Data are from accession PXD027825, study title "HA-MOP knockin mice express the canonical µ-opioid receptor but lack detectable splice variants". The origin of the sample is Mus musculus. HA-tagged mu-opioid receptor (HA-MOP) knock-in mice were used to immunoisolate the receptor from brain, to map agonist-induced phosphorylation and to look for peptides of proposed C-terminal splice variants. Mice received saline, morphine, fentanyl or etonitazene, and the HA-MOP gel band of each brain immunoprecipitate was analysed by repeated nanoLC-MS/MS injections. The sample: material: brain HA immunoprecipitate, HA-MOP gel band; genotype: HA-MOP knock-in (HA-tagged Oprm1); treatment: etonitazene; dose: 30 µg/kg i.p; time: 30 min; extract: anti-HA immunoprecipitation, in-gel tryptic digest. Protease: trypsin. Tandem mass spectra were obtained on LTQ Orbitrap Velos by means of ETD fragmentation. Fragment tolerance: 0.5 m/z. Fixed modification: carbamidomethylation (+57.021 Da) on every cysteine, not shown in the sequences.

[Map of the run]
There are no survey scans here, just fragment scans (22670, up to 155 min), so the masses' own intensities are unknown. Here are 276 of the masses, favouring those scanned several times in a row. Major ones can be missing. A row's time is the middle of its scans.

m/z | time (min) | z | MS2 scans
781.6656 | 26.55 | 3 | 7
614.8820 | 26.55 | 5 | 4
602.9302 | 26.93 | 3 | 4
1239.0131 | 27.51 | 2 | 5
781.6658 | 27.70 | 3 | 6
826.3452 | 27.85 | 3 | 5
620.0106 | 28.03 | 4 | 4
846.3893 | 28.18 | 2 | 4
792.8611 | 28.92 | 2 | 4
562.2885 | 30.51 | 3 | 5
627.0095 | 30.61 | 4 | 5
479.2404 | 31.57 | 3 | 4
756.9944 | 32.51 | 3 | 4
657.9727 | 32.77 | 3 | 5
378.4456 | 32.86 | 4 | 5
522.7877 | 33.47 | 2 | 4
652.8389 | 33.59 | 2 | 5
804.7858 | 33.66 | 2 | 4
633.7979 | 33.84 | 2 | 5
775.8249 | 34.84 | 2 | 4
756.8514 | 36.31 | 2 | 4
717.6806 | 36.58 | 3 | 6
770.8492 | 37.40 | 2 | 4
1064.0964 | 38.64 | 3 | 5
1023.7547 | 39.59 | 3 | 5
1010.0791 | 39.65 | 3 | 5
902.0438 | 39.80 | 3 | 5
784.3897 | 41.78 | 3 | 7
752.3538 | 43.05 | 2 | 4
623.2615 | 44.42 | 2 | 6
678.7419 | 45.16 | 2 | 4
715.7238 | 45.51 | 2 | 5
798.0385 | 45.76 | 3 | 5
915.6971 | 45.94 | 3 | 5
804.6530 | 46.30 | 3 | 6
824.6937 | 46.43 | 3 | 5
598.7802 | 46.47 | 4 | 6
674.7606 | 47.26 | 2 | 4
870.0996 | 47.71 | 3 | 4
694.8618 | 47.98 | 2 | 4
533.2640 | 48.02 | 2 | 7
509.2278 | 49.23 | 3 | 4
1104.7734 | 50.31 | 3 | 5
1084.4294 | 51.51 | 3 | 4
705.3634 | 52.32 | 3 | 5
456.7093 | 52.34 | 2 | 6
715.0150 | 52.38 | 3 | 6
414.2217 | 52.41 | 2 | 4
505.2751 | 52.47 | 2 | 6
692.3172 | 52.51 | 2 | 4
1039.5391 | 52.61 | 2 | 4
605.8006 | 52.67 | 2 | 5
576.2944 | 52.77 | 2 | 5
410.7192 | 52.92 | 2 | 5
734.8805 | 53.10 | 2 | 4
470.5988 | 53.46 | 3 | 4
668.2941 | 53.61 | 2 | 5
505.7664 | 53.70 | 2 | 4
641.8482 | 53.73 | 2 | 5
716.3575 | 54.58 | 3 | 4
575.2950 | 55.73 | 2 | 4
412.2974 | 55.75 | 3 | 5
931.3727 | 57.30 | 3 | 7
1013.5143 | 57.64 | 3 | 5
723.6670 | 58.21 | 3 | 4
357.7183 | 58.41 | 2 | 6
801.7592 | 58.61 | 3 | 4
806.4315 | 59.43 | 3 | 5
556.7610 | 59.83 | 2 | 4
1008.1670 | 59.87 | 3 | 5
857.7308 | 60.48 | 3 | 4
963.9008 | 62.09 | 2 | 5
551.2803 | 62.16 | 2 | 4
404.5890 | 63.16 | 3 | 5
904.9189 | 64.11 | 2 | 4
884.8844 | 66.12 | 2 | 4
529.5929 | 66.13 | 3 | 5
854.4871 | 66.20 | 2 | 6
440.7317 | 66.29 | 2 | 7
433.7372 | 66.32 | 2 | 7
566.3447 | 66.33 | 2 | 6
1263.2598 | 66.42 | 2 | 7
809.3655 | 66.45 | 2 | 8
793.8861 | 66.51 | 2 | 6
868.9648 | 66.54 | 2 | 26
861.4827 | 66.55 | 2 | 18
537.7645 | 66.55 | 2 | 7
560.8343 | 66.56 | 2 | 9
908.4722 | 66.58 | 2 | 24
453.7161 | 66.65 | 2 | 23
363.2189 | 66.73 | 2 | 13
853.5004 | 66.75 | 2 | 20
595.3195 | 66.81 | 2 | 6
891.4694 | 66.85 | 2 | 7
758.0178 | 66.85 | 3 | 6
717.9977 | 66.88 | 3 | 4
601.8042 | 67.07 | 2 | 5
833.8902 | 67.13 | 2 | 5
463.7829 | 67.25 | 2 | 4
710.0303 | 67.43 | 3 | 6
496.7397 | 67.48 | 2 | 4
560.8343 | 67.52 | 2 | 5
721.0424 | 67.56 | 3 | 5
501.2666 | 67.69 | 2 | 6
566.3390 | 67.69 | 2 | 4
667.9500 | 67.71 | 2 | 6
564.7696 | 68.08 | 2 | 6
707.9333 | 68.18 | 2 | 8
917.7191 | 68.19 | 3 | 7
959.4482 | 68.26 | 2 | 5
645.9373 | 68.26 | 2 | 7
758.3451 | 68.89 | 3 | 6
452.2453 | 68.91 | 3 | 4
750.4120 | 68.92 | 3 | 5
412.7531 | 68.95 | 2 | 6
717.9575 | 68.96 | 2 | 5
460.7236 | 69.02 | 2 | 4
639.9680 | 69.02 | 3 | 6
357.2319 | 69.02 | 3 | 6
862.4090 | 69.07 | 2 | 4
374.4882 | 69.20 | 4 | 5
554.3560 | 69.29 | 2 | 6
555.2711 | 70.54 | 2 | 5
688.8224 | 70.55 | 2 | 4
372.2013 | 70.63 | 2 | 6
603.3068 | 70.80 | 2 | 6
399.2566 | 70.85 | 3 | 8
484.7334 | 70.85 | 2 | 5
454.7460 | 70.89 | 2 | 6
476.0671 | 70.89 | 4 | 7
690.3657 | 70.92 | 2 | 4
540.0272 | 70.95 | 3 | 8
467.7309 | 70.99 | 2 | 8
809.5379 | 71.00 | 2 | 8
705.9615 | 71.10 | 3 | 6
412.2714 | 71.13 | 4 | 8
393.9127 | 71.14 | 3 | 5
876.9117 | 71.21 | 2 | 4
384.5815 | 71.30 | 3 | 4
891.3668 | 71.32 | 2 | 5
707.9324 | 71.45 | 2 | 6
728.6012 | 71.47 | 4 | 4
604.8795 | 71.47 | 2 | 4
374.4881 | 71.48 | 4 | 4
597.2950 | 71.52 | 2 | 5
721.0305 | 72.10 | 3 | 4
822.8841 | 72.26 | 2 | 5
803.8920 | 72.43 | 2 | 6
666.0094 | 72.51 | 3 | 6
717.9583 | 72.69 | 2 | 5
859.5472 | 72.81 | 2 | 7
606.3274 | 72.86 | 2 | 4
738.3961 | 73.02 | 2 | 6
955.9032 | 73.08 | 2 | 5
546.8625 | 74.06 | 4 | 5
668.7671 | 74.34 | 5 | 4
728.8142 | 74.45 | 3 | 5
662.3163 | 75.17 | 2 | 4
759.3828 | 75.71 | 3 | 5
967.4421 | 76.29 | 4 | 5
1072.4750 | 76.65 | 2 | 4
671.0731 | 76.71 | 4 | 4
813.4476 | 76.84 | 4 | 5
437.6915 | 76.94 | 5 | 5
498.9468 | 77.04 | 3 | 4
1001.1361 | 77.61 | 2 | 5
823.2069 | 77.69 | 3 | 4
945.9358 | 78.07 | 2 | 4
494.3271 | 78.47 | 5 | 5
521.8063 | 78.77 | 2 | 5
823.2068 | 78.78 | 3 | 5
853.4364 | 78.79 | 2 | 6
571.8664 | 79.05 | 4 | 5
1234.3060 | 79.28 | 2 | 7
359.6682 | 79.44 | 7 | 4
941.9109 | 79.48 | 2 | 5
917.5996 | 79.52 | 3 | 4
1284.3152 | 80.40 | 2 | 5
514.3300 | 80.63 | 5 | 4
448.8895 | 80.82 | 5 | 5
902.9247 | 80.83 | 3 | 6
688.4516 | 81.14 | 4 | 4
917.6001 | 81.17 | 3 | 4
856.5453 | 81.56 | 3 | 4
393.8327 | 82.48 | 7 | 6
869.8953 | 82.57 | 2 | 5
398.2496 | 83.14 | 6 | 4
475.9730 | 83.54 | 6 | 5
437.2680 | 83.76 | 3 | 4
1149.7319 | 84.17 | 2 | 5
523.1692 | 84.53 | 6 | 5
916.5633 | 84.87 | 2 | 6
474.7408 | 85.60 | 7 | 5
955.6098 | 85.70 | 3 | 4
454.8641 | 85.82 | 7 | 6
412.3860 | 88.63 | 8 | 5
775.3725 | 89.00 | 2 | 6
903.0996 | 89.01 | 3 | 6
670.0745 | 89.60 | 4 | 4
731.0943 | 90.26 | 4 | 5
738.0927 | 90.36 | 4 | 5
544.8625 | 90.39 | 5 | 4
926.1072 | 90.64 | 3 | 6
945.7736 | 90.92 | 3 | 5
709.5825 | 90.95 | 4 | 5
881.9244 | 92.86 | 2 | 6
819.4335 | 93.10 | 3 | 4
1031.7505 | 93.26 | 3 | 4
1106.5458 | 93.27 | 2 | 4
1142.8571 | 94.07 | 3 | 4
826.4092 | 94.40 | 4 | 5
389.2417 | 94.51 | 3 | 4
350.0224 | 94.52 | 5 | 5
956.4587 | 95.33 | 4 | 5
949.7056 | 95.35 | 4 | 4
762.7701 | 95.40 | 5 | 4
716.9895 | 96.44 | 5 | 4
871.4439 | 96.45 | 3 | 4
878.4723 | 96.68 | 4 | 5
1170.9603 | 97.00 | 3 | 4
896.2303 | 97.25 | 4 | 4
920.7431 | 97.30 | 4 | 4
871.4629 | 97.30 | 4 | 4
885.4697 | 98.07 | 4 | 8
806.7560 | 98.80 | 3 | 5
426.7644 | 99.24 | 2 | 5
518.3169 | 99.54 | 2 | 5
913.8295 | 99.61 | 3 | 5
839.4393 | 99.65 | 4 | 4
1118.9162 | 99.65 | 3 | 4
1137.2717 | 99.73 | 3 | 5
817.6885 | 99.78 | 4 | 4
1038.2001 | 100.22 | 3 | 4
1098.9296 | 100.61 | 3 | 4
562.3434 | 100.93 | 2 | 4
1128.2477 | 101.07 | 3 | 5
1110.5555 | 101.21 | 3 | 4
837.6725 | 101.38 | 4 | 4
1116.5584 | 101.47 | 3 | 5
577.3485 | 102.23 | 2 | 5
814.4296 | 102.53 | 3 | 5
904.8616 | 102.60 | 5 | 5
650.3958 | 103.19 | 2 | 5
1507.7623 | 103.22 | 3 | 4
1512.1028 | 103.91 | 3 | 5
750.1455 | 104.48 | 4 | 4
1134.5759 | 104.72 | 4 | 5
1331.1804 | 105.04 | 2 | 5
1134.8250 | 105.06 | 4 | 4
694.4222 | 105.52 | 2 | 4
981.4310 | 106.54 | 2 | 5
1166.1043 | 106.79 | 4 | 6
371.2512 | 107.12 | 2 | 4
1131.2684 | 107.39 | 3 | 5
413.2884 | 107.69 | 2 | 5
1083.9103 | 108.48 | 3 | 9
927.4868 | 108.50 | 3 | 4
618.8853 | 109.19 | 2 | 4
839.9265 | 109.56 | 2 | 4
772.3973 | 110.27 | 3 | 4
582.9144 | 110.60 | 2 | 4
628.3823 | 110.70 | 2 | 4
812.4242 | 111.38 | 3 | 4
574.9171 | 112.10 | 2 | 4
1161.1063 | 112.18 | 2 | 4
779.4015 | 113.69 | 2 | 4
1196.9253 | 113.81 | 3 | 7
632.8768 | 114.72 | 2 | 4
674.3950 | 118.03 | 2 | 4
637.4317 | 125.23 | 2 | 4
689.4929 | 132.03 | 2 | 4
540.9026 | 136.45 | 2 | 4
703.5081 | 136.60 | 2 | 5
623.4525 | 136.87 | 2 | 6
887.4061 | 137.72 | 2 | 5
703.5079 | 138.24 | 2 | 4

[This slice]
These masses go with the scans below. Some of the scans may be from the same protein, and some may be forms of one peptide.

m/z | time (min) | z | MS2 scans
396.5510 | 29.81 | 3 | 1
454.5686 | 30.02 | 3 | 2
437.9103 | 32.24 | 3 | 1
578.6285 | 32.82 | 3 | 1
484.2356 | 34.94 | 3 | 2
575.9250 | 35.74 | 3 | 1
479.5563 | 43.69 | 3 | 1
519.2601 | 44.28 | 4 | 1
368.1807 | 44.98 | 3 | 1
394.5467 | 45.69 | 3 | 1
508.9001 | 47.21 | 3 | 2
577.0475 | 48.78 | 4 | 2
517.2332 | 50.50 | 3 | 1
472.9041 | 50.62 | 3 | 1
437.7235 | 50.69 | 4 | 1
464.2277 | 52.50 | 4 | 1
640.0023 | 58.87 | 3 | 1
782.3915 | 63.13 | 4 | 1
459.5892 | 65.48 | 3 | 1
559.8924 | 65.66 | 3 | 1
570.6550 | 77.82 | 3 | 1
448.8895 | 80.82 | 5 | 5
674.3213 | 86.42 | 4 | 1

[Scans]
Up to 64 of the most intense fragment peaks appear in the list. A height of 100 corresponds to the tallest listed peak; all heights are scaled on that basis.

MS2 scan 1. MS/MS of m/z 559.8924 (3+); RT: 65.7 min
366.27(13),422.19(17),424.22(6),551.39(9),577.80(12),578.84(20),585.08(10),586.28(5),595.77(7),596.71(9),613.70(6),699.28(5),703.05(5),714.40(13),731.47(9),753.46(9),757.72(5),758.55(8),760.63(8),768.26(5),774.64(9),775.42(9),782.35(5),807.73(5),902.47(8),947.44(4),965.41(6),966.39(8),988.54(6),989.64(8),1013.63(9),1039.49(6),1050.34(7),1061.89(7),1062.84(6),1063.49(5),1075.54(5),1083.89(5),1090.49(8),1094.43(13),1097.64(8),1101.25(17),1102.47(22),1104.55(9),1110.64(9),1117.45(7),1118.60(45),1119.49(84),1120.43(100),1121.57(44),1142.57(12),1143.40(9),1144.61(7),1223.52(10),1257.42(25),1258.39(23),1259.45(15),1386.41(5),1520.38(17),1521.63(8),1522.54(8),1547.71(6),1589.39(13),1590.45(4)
Ions assigned: z4 at 585.08 | z5 at 714.40 | z8 at 1142.57 | z9 at 1257.42 | z10 at 1386.41 | c3 at 422.19 | c7 at 965.41 | c8 at 1094.43 | c9 at 1223.52 | c11 at 1520.38
Possible peptides:
1) M(ox)QEDWIEEECHR, fairly high
Source protein: Syntaphilin (Snph, Q80U23)

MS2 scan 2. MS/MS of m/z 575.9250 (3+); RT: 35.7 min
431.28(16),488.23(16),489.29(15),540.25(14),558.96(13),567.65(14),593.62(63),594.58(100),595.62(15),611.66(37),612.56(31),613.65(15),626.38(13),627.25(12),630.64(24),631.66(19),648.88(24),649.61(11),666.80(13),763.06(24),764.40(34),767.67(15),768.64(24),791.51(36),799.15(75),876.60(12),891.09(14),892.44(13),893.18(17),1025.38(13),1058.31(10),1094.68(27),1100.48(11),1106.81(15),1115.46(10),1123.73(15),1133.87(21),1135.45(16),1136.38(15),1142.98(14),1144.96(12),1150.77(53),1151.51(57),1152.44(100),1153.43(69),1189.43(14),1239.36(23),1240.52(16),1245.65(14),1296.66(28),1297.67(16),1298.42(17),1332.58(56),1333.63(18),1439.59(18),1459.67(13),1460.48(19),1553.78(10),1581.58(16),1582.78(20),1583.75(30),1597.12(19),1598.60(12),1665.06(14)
Ions assigned: z3 at 431.28 | z4 at 488.23 | z9 at 1100.48 | z10^2 at 594.58 | z14 at 1581.58 | z14^2 at 791.51 | c6 at 540.25 | c8 at 764.40 | c9 at 892.44 | c11 at 1152.44 | c12 at 1239.36 | c13 at 1296.66 | c13^2 at 648.88 | c14 at 1459.67 | c15^2 at 799.15
Possible peptides:
1) AGYSSGSHQYPSGYHK, high
Source protein: Serine/threonine-protein kinase PAK 5 (Pak5, Q8C015)

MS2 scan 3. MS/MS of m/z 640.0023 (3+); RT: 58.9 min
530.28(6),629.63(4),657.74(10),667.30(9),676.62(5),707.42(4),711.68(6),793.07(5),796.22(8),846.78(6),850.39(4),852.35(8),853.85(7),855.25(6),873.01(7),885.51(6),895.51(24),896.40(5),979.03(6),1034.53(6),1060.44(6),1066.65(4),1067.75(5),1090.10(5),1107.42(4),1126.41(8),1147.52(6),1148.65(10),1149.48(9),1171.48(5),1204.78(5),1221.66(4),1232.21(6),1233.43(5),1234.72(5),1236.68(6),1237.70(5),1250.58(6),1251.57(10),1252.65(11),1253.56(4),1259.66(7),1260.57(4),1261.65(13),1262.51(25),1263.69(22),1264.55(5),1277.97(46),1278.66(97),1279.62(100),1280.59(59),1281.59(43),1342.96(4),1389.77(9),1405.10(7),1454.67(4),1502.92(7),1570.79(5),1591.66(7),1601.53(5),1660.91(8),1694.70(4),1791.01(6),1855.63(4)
Ions assigned: z5 at 530.28 | z6 at 667.30 | z8 at 885.51 | z11 at 1126.41 | c10 at 1034.53 | c12 at 1252.65 | c13 at 1389.77 | c16 at 1660.91
Possible peptides:
1) LPTHQAQSPGFAHITGQK, fairly high
Source protein: Double zinc ribbon and ankyrin repeat-containing protein 1 (Dzank1, Q8C008)

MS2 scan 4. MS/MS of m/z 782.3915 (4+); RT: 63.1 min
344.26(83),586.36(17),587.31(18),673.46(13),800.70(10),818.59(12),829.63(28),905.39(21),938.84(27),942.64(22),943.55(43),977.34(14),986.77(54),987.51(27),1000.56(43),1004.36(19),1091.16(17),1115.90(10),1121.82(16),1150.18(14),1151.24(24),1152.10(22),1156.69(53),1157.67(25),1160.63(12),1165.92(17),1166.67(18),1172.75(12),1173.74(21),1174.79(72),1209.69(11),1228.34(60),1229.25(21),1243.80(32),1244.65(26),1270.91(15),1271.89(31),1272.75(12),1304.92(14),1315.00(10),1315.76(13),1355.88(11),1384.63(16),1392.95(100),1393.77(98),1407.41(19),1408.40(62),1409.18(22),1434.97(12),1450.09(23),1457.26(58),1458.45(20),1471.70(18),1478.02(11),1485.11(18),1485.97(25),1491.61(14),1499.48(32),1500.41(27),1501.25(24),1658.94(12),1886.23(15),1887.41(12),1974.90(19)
Ions assigned: z3 at 344.26 | z6 at 587.31 | z21^2 at 986.77 | z24^2 at 1150.18 | z25^2 at 1228.34 | z26^2 at 1271.89 | z29^2 at 1407.41 | z31^2 at 1499.48 | c6 at 586.36 | c7 at 673.46 | c9 at 942.64 | c11 at 1156.69 | c12 at 1243.80 | c16 at 1658.94 | c20^2 at 1004.36 | c22^2 at 1091.16 | c29^2 at 1392.95 | c8 or z18^2 at 829.63 | c27^2 or z27^2 at 1315.00
Possible peptides:
1) LSPSPSSRITISRATSSSSSSSGVGM(ox)SVGQGR, fairly high
Source protein: Lamin-B2 (Lmnb2, P21619)

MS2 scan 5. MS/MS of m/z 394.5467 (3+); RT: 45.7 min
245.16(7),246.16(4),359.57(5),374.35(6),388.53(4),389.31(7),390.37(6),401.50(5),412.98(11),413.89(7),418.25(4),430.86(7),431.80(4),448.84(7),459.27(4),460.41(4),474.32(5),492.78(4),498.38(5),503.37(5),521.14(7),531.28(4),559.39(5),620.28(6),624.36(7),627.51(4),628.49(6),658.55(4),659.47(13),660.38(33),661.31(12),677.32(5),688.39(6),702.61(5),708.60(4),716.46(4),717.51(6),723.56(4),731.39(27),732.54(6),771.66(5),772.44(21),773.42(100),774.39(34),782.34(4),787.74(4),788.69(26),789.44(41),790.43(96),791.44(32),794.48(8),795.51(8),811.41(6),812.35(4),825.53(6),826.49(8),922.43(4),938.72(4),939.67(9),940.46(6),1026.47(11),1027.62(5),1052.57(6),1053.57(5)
Ions assigned: z2 at 245.16 | z5 at 624.36 | z7 at 794.48 | z8 at 922.43 | c4 at 389.31 | c6 at 559.39 | c7 at 688.39 | c10 at 1052.57
Possible peptides:
1) GVSQAVEHINK, medium
Source protein: Alpha-enolase (Eno1, P17182), if the peptide is right

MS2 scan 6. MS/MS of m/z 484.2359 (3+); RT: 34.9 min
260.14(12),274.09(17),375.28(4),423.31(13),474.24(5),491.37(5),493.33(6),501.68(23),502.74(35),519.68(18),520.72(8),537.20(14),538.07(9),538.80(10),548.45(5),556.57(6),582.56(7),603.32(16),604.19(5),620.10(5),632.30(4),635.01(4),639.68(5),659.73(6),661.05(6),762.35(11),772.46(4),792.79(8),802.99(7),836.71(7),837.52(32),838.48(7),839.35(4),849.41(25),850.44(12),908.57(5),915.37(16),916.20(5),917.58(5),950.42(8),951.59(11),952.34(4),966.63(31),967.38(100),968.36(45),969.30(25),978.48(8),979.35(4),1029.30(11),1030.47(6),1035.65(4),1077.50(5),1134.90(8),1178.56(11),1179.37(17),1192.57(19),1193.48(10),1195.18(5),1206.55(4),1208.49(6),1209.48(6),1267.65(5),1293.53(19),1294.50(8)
Ions assigned: z2 at 274.09 | z4 at 474.24 | z5 at 603.32 | z8 at 915.37 | z9 at 1029.30 | z10 at 1192.57 | c2 at 260.14 | c3 at 423.31 | c4 at 537.20 | c6 at 762.35 | c7 at 849.41 | c8 at 978.48 | c9 at 1077.50 | c10 at 1178.56 | c11 at 1293.53
Possible peptides:
1) KNYNQPSEVTDR, high
Source protein: CaM kinase-like vesicle-associated protein (Camkv, Q3UHL1)

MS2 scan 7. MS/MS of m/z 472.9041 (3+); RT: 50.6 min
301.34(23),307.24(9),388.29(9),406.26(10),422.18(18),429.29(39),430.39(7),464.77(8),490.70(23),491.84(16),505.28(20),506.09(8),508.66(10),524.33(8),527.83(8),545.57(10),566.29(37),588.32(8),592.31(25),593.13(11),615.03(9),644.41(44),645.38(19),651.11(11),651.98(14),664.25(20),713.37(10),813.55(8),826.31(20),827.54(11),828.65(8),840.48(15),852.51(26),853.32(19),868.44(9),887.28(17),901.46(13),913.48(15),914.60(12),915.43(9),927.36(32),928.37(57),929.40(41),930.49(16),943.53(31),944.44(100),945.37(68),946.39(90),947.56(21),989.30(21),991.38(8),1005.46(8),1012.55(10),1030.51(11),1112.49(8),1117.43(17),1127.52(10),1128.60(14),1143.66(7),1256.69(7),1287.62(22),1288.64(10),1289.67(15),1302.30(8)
Ions assigned: z3 at 406.26 | z4 at 505.28 | z5 at 592.31 | z7 at 852.51 | z8 at 989.30 | z9 at 1117.43 | c3 at 301.34 | c4 at 429.29 | c5 at 566.29 | c6 at 713.37 | c7 at 826.31 | c8 at 913.48 | c9 at 1012.55 | c10 at 1127.52 | c11 at 1287.62 | c11^2 at 644.41
Possible peptides:
1) VIAQHM(ox)LSVDCK, high
Source protein: Breast cancer anti-estrogen resistance protein 3 homolog (Bcar3, Q9QZK2)

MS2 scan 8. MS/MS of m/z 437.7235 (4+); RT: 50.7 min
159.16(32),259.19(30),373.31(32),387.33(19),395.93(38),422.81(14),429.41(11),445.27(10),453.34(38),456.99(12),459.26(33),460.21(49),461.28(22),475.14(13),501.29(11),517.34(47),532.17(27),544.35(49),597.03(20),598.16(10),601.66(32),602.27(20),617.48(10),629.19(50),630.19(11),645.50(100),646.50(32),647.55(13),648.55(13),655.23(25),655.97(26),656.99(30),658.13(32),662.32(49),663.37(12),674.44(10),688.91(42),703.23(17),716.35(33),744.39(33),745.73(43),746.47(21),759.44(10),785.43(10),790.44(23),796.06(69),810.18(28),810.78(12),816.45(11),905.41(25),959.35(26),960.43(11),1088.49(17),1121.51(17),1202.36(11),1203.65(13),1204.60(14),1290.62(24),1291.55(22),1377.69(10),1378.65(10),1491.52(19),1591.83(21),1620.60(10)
Ions assigned: z1 at 159.16 | z3 at 459.26 | z5 at 629.19 | z6 at 716.35 | z7^2 at 422.81 | z8 at 959.35 | z9^2 at 544.35 | z10 at 1202.36 | z10^2 at 601.66 | z11^2 at 645.50 | z12^2 at 688.91 | z13^2 at 745.73 | z14^2 at 810.18 | c2 at 259.19 | c3 at 373.31 | c4 at 460.21 | c6 at 662.32 | c7 at 790.44 | c7^2 at 395.93 | c8 at 905.41 | c8^2 at 453.34 | c9^2 at 517.34 | c11^2 at 617.48 | c12 at 1290.62 | c13^2 at 703.23 | c14^2 at 796.06
Possible peptides:
1) LKNSSDKDQSLGNWR, high
Source protein: Lamin-B2 (Lmnb2, P21619)

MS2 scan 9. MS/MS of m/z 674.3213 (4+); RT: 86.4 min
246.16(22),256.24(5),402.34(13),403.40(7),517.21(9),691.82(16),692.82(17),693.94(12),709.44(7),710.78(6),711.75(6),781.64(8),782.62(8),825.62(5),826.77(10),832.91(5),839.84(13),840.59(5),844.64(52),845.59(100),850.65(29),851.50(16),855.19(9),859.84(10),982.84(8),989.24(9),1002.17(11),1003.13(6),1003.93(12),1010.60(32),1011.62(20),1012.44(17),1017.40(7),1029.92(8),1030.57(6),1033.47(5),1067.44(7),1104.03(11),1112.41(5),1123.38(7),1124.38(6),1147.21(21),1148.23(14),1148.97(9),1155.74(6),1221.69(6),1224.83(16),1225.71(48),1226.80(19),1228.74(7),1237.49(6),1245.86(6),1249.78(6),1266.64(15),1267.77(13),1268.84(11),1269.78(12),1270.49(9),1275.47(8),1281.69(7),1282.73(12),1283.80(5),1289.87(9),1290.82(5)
Ions assigned: no assignments
Possible peptides: none found

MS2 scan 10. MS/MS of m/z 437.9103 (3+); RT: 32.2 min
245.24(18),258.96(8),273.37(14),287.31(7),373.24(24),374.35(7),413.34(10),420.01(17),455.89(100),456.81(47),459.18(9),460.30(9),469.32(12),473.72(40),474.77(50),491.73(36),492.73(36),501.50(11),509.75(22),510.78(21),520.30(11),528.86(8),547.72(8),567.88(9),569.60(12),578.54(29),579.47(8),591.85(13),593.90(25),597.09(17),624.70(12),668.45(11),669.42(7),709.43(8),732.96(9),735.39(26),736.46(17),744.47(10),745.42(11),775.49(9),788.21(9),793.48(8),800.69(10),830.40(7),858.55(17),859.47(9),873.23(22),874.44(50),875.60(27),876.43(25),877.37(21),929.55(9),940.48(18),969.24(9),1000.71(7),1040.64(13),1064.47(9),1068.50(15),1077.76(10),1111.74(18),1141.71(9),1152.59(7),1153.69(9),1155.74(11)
Ions assigned: z8 at 793.48 | z9 at 940.48 | z10 at 1068.50 | c2 at 245.24 | c3 at 373.24 | c4 at 520.30 | c6 at 735.39 | c9 at 1040.64 | c10 at 1111.74 | c11^2 at 591.85
Possible peptides:
1) KVQFSQHPAAAK, fairly high
Source protein: Peptide-N(4)-(N-acetyl-beta-glucosaminyl)asparagine amidase (Ngly1, Q9JI78)

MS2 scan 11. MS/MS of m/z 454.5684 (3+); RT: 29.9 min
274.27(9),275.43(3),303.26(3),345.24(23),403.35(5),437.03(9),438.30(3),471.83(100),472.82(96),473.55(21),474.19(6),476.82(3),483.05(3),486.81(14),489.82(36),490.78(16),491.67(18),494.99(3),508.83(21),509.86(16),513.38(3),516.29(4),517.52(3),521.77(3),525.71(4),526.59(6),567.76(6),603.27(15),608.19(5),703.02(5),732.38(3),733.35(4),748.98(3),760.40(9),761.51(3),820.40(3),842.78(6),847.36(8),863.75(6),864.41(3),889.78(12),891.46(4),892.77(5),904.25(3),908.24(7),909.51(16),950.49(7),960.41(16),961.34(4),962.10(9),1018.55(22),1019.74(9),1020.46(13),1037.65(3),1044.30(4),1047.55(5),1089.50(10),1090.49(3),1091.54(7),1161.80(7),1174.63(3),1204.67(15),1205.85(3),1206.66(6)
Ions assigned: z3 at 345.24 | z5 at 603.27 | z6 at 732.38 | z7 at 847.36 | z8 at 960.41 | z9 at 1089.50 | c2 at 274.27 | c3 at 403.35 | c4 at 516.29 | c6 at 760.40 | c8 at 1018.55 | c10 at 1204.67
Possible peptides:
1) KKELDEEESVR, high
Source protein: KIF-binding protein (Kifbp, Q6ZPU9)

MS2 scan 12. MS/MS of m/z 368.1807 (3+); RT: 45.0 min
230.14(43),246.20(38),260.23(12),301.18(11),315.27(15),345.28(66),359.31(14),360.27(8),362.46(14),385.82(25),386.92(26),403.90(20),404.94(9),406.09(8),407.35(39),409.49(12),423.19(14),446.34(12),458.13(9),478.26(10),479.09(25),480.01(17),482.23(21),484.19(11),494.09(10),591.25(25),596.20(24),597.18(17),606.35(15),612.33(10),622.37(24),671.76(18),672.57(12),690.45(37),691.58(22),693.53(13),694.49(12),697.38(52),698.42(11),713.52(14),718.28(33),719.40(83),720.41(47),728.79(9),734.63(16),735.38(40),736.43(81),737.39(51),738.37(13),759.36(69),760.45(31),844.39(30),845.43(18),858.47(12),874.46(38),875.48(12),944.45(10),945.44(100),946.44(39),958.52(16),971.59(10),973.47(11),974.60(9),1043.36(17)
Ions assigned: z2 at 230.14 | z3 at 345.28 | z4 at 482.23 | z5 at 596.20 | z6 at 697.38 | z7 at 844.39 | z7^2 at 423.19 | c2 at 260.23 | c3 at 407.35 | c5 at 622.37 | c6 at 759.36 | c7 at 874.46 | c8 at 945.44
Possible peptides:
1) ELFTNHDAR, high
Source protein: Breast cancer anti-estrogen resistance protein 3 homolog (Bcar3, Q9QZK2)

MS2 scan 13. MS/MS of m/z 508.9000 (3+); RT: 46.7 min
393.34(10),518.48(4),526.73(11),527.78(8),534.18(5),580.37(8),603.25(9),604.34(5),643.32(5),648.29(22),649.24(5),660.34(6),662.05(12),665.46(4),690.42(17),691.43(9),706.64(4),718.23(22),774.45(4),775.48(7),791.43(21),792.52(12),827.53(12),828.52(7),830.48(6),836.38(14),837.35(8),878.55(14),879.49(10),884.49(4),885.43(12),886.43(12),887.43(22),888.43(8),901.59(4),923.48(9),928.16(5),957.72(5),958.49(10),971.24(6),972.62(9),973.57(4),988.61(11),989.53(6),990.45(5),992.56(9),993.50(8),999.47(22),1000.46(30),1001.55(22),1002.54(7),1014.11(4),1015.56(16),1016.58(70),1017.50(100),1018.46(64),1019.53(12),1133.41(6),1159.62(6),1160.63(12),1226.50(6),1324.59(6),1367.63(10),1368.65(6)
Ions assigned: z3 at 393.34 | z5 at 603.25 | z6 at 690.42 | z7 at 791.43 | z8 at 878.55 | z9 at 992.56 | c5 at 534.18 | c6 at 648.29 | c8 at 836.38 | c9 at 923.48 | c13 at 1367.63
Possible peptides:
1) SDGCPNSTSLPHPR, fairly high
Source protein: SH2 domain-containing protein 3C (Sh2d3c, Q9QZS8)

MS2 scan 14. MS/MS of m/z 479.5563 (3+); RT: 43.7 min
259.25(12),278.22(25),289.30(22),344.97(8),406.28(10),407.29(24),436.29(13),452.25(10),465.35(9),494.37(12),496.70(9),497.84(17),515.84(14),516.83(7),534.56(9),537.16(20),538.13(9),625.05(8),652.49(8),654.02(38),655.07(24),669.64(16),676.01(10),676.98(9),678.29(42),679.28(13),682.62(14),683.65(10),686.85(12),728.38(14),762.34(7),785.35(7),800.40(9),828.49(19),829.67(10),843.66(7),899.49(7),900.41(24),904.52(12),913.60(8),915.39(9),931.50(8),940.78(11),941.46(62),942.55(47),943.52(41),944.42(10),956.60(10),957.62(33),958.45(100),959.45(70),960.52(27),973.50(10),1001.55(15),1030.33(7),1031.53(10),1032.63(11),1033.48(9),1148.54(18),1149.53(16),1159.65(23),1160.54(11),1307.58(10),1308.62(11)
Ions assigned: z2 at 259.25 | z3 at 406.28 | z8 at 1031.53 | c2 at 278.22 | c3 at 407.29 | c7 at 904.52 | c8 at 1032.63 | c10 at 1307.58
Possible peptides:
1) MEEWDVPQM(ox)KK, fairly high
Source protein: Guanine nucleotide-binding protein G(I)/G(S)/G(O) subunit gamma-13 (Gng13, Q9JMF3)

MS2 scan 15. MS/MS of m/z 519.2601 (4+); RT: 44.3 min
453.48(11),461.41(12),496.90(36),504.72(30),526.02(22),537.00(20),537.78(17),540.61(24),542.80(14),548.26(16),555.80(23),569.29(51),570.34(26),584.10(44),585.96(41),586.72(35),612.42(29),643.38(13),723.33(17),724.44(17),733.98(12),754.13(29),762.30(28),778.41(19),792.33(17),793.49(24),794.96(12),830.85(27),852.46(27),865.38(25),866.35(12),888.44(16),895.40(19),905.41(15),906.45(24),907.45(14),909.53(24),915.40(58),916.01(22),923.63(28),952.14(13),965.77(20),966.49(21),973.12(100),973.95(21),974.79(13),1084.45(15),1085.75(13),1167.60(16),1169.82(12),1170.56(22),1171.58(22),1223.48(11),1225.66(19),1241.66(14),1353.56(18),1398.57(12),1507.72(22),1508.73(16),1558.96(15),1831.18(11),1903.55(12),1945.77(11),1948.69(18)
Ions assigned: z7 at 792.33 | z8 at 905.41 | z9^2 at 496.90 | z10^2 at 540.61 | z11^2 at 584.10 | z12 at 1223.48 | z12^2 at 612.42 | z15^2 at 754.13 | z17^2 at 830.85 | c6 at 569.29 | c8 at 723.33 | c9 at 852.46 | c10 at 909.53 | c13 at 1170.56 | c13^2 at 585.96 | c20^2 at 973.12 | c19^2 or z19^2 at 915.40
Possible peptides:
1) TKAPGPGPEGSSSLHPNPTDK, high
Source protein: Breast cancer anti-estrogen resistance protein 1 (Bcar1, Q61140)

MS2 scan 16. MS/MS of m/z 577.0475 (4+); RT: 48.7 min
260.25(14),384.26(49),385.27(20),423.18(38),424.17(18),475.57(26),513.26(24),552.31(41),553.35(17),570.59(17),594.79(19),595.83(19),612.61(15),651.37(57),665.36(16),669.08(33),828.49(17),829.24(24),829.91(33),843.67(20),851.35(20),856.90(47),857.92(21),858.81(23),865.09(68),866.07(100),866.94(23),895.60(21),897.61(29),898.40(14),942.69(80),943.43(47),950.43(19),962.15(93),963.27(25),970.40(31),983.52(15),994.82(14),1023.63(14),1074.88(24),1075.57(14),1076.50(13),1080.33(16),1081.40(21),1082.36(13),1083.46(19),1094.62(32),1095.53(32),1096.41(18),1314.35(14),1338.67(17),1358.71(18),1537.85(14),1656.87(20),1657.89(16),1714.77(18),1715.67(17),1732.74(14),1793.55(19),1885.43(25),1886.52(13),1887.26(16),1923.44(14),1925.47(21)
Ions assigned: z3 at 384.26 | z4 at 513.26 | z12^2 at 669.08 | z17^2 at 942.69 | z19^2 at 1081.40 | c3 at 423.18 | c8 at 970.40 | c15 at 1656.87 | c15^2 at 829.24 | c16^2 at 897.61 | c17^2 at 962.15 | c19^2 at 1074.88
Possible peptides:
1) QYNHPILSSATQTPTHEKPR, fairly high
Source protein: Protein shisa-6 (Shisa6, Q3UH99)

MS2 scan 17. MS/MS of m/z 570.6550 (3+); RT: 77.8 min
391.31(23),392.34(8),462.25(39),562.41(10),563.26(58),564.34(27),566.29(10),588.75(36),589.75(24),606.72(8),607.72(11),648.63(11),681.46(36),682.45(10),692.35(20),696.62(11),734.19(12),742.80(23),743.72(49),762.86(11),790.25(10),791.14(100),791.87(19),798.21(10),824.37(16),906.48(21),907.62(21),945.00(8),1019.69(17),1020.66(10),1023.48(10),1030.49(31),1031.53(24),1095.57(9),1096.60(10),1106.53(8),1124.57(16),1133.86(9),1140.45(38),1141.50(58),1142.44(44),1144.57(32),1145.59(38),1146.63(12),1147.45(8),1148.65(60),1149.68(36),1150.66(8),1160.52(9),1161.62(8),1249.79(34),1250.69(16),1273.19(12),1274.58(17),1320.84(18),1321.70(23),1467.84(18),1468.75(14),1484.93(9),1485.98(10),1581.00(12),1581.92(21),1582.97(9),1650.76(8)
Ions assigned: z3 at 391.31 | z4 at 462.25 | z5 at 563.26 | z6 at 692.35 | z9 at 1030.49 | z10 at 1144.57 | c6 at 681.46 | c8 at 906.48 | c9 at 1019.69 | c10 at 1148.65 | c11 at 1249.79 | c12 at 1320.84 | z14^2 or c14^2 at 791.14 | c13 or z13 at 1467.84 | c14 or z14 at 1581.00
Possible peptides:
1) LLPPENKPLETAM(ox)LK, high
Source protein: Breast cancer anti-estrogen resistance protein 3 homolog (Bcar3, Q9QZK2)

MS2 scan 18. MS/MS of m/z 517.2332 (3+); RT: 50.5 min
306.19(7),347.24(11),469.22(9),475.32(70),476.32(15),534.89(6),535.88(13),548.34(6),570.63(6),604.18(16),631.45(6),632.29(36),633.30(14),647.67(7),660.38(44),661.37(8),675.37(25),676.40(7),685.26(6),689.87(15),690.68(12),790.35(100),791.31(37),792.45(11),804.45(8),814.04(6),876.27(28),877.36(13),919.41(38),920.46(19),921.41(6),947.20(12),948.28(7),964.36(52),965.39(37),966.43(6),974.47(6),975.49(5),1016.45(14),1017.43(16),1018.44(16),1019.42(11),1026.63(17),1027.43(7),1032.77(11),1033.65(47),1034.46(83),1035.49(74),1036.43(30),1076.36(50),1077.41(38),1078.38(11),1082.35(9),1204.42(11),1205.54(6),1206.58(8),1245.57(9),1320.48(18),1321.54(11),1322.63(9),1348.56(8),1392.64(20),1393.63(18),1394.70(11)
Ions assigned: z2 at 306.19 | z3 at 469.22 | z4 at 632.29 | z6 at 876.27 | z8 at 1076.36 | z9 at 1204.42 | z10^2 at 660.38 | c3 at 347.24 | c4 at 475.32 | c5 at 604.18 | c6 at 675.37 | c7 at 790.35 | c8 at 919.41 | c9 at 1082.35 | c10 at 1245.57 | c11 at 1392.64
Possible peptides:
1) LTDKEADEYYM(ox)R, high
Source protein: Protein shisa-6 (Shisa6, Q3UH99)

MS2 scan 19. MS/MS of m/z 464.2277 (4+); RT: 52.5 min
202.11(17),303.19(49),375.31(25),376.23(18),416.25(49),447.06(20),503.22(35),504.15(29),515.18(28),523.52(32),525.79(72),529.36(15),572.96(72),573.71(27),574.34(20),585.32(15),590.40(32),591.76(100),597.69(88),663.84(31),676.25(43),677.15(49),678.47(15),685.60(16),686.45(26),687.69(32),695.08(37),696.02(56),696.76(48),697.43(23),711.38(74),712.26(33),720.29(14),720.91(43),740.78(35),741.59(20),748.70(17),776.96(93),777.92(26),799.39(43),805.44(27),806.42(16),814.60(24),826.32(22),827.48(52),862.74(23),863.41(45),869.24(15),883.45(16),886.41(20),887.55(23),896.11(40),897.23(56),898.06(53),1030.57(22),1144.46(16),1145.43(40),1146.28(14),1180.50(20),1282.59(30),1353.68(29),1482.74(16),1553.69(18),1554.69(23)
Ions assigned: z2 at 202.11 | z3 at 303.19 | z4 at 416.25 | z5 at 529.36 | z6 at 676.25 | z7 at 805.44 | z9^2 at 515.18 | z10 at 1144.46 | z10^2 at 572.96 | z12^2 at 677.15 | z13^2 at 740.78 | z14^2 at 814.60 | c3 at 375.31 | c4 at 503.22 | c5 at 574.34 | c6 at 711.38 | c7 at 826.32 | c9^2 at 525.79 | c10^2 at 590.40 | c11^2 at 663.84 | c12^2 at 720.29 | c13^2 at 776.96 | c14^2 at 827.48 | z15^2 or c15^2 at 862.74
Possible peptides:
1) LPM(ox)QAHDSHEM(ox)LLTAK, high
Source protein: Breast cancer anti-estrogen resistance protein 3 homolog (Bcar3, Q9QZK2)

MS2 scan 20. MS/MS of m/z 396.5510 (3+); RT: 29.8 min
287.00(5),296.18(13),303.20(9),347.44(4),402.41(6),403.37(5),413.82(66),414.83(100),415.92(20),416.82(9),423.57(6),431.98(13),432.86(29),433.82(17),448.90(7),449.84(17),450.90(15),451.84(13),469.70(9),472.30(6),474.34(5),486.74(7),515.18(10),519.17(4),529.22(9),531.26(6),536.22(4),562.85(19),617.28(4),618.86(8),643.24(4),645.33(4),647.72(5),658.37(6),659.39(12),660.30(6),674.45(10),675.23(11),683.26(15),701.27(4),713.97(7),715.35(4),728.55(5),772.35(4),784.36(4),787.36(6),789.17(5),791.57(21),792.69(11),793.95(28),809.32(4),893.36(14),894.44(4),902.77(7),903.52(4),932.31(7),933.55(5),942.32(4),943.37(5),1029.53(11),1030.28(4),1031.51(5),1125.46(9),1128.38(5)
Ions assigned: z4 at 529.22 | z5 at 658.37 | z6 at 787.36 | c4 at 531.26
Possible peptides:
1) RVEEELEKR, medium

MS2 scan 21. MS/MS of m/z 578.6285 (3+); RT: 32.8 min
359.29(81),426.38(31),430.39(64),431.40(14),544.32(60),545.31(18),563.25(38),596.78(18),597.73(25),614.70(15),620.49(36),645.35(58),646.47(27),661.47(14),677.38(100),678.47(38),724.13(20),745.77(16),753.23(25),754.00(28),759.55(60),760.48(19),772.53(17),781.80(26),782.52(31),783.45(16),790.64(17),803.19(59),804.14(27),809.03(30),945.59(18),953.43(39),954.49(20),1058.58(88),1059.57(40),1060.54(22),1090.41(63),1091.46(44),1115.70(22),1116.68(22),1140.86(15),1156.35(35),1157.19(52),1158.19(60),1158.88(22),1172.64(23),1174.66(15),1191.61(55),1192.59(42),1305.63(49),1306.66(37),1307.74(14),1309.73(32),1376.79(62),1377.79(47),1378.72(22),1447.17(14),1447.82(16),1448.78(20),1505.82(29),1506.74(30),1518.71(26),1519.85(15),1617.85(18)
Ions assigned: z3 at 359.29 | z4 at 430.39 | z5 at 544.32 | z6 at 645.35 | z7 at 782.52 | z8 at 945.59 | z9 at 1058.58 | z10 at 1115.70 | z11 at 1172.64 | z12 at 1309.73 | z13^2 at 724.13 | z14^2 at 759.55 | z15^2 at 809.03 | c4 at 426.38 | c5 at 563.25 | c6 at 620.49 | c7 at 677.38 | c8 at 790.64 | c9 at 953.43 | c10 at 1090.41 | c11 at 1191.61 | c11^2 at 596.78 | c12 at 1305.63 | c13 at 1376.79 | c14 at 1505.82 | c15^2 at 803.19
Possible peptides:
1) TVAHHGGLYHTNAEVK, high
Source protein: SH2 domain-containing protein 3C (Sh2d3c, Q9QZS8)

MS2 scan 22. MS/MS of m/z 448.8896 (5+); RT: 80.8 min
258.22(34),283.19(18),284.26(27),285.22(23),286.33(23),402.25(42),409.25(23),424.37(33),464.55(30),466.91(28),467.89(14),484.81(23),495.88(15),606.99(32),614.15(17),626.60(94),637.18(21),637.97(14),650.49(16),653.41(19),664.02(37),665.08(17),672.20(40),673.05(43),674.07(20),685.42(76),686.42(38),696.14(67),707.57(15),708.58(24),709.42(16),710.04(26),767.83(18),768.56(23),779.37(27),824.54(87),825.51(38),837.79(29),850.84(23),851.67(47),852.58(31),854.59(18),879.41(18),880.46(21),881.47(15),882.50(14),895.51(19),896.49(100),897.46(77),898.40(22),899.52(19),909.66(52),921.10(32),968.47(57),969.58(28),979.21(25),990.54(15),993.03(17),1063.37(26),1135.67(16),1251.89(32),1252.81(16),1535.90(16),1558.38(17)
Ions assigned: no assignments
Possible peptides: no confident match

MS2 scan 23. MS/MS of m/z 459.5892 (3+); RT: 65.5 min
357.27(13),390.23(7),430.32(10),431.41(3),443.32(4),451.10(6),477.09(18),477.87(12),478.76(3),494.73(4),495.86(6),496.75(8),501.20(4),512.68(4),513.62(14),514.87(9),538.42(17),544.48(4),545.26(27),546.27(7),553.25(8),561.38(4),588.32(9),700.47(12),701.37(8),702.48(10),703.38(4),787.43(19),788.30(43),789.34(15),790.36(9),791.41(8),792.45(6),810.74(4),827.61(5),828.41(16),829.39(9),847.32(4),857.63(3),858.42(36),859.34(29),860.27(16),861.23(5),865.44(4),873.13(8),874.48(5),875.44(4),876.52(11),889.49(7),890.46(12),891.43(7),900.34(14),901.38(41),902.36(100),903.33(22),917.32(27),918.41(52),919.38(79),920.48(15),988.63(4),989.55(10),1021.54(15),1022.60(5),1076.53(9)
Ions assigned: z3 at 357.27 | z7 at 889.49 | z8 at 988.63 | z9^2 at 538.42 | c4 at 390.23 | c6 at 588.32 | c7 at 702.48 | c9 at 1021.54
Possible peptides:
1) ALTSVVNYREPK, fairly high
Source protein: Cullin-2 (Cul2, Q9D4H8)

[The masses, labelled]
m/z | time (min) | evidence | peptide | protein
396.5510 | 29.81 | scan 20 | RVEEELEKR (uncertain) | -
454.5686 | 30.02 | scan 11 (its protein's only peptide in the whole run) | KKELDEEESVR | Kifbp (rests on one peptide)
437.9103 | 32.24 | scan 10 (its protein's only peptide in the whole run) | KVQFSQHPAAAK | Ngly1 (rests on one peptide)
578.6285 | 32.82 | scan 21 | TVAHHGGLYHTNAEVK | Sh2d3c
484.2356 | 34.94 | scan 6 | KNYNQPSEVTDR | Camkv
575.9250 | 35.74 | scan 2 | AGYSSGSHQYPSGYHK | Pak5
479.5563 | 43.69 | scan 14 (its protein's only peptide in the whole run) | MEEWDVPQM(ox)KK | Gng13 (rests on one peptide)
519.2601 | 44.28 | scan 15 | TKAPGPGPEGSSSLHPNPTDK | Bcar1
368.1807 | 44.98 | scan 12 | ELFTNHDAR | Bcar3
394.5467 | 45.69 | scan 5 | GVSQAVEHINK (uncertain) | Eno1, if the peptide is right
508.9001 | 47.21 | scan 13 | SDGCPNSTSLPHPR | Sh2d3c
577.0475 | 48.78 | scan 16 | QYNHPILSSATQTPTHEKPR | Shisa6
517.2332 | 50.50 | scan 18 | LTDKEADEYYM(ox)R | Shisa6
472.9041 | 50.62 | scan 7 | VIAQHM(ox)LSVDCK | Bcar3
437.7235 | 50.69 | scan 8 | LKNSSDKDQSLGNWR | Lmnb2
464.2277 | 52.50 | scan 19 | LPM(ox)QAHDSHEM(ox)LLTAK | Bcar3
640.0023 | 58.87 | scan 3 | LPTHQAQSPGFAHITGQK | Dzank1
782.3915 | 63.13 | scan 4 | LSPSPSSRITISRATSSSSSSSGVGM(ox)SVGQGR | Lmnb2
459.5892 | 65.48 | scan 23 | ALTSVVNYREPK | Cul2
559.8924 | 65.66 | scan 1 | M(ox)QEDWIEEECHR | Snph
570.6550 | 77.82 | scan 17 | LLPPENKPLETAM(ox)LK | Bcar3
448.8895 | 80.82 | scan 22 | unknown | -
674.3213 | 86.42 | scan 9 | unknown | -

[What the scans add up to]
- Scans 4 and 8: 2 peptides of Lamin-B2 (Lmnb2, P21619). These scans cover residues 382-413 and 464-478 of its 596 residues.
- Scans 7, 12, 17 and 19: 4 peptides of Breast cancer anti-estrogen resistance protein 3 homolog (Bcar3, Q9QZK2). These scans cover residues 441-456, 519-533 and 537-557 of its 820 residues.
- Scans 13 and 21: 2 peptides of SH2 domain-containing protein 3C (Sh2d3c, Q9QZS8). These scans cover residues 369-382 and 779-794 of its 854 residues.
- Scans 16 and 18: 2 peptides of Protein shisa-6 (Shisa6, Q3UH99). These scans cover residues 276-295 and 342-353 of its 525 residues.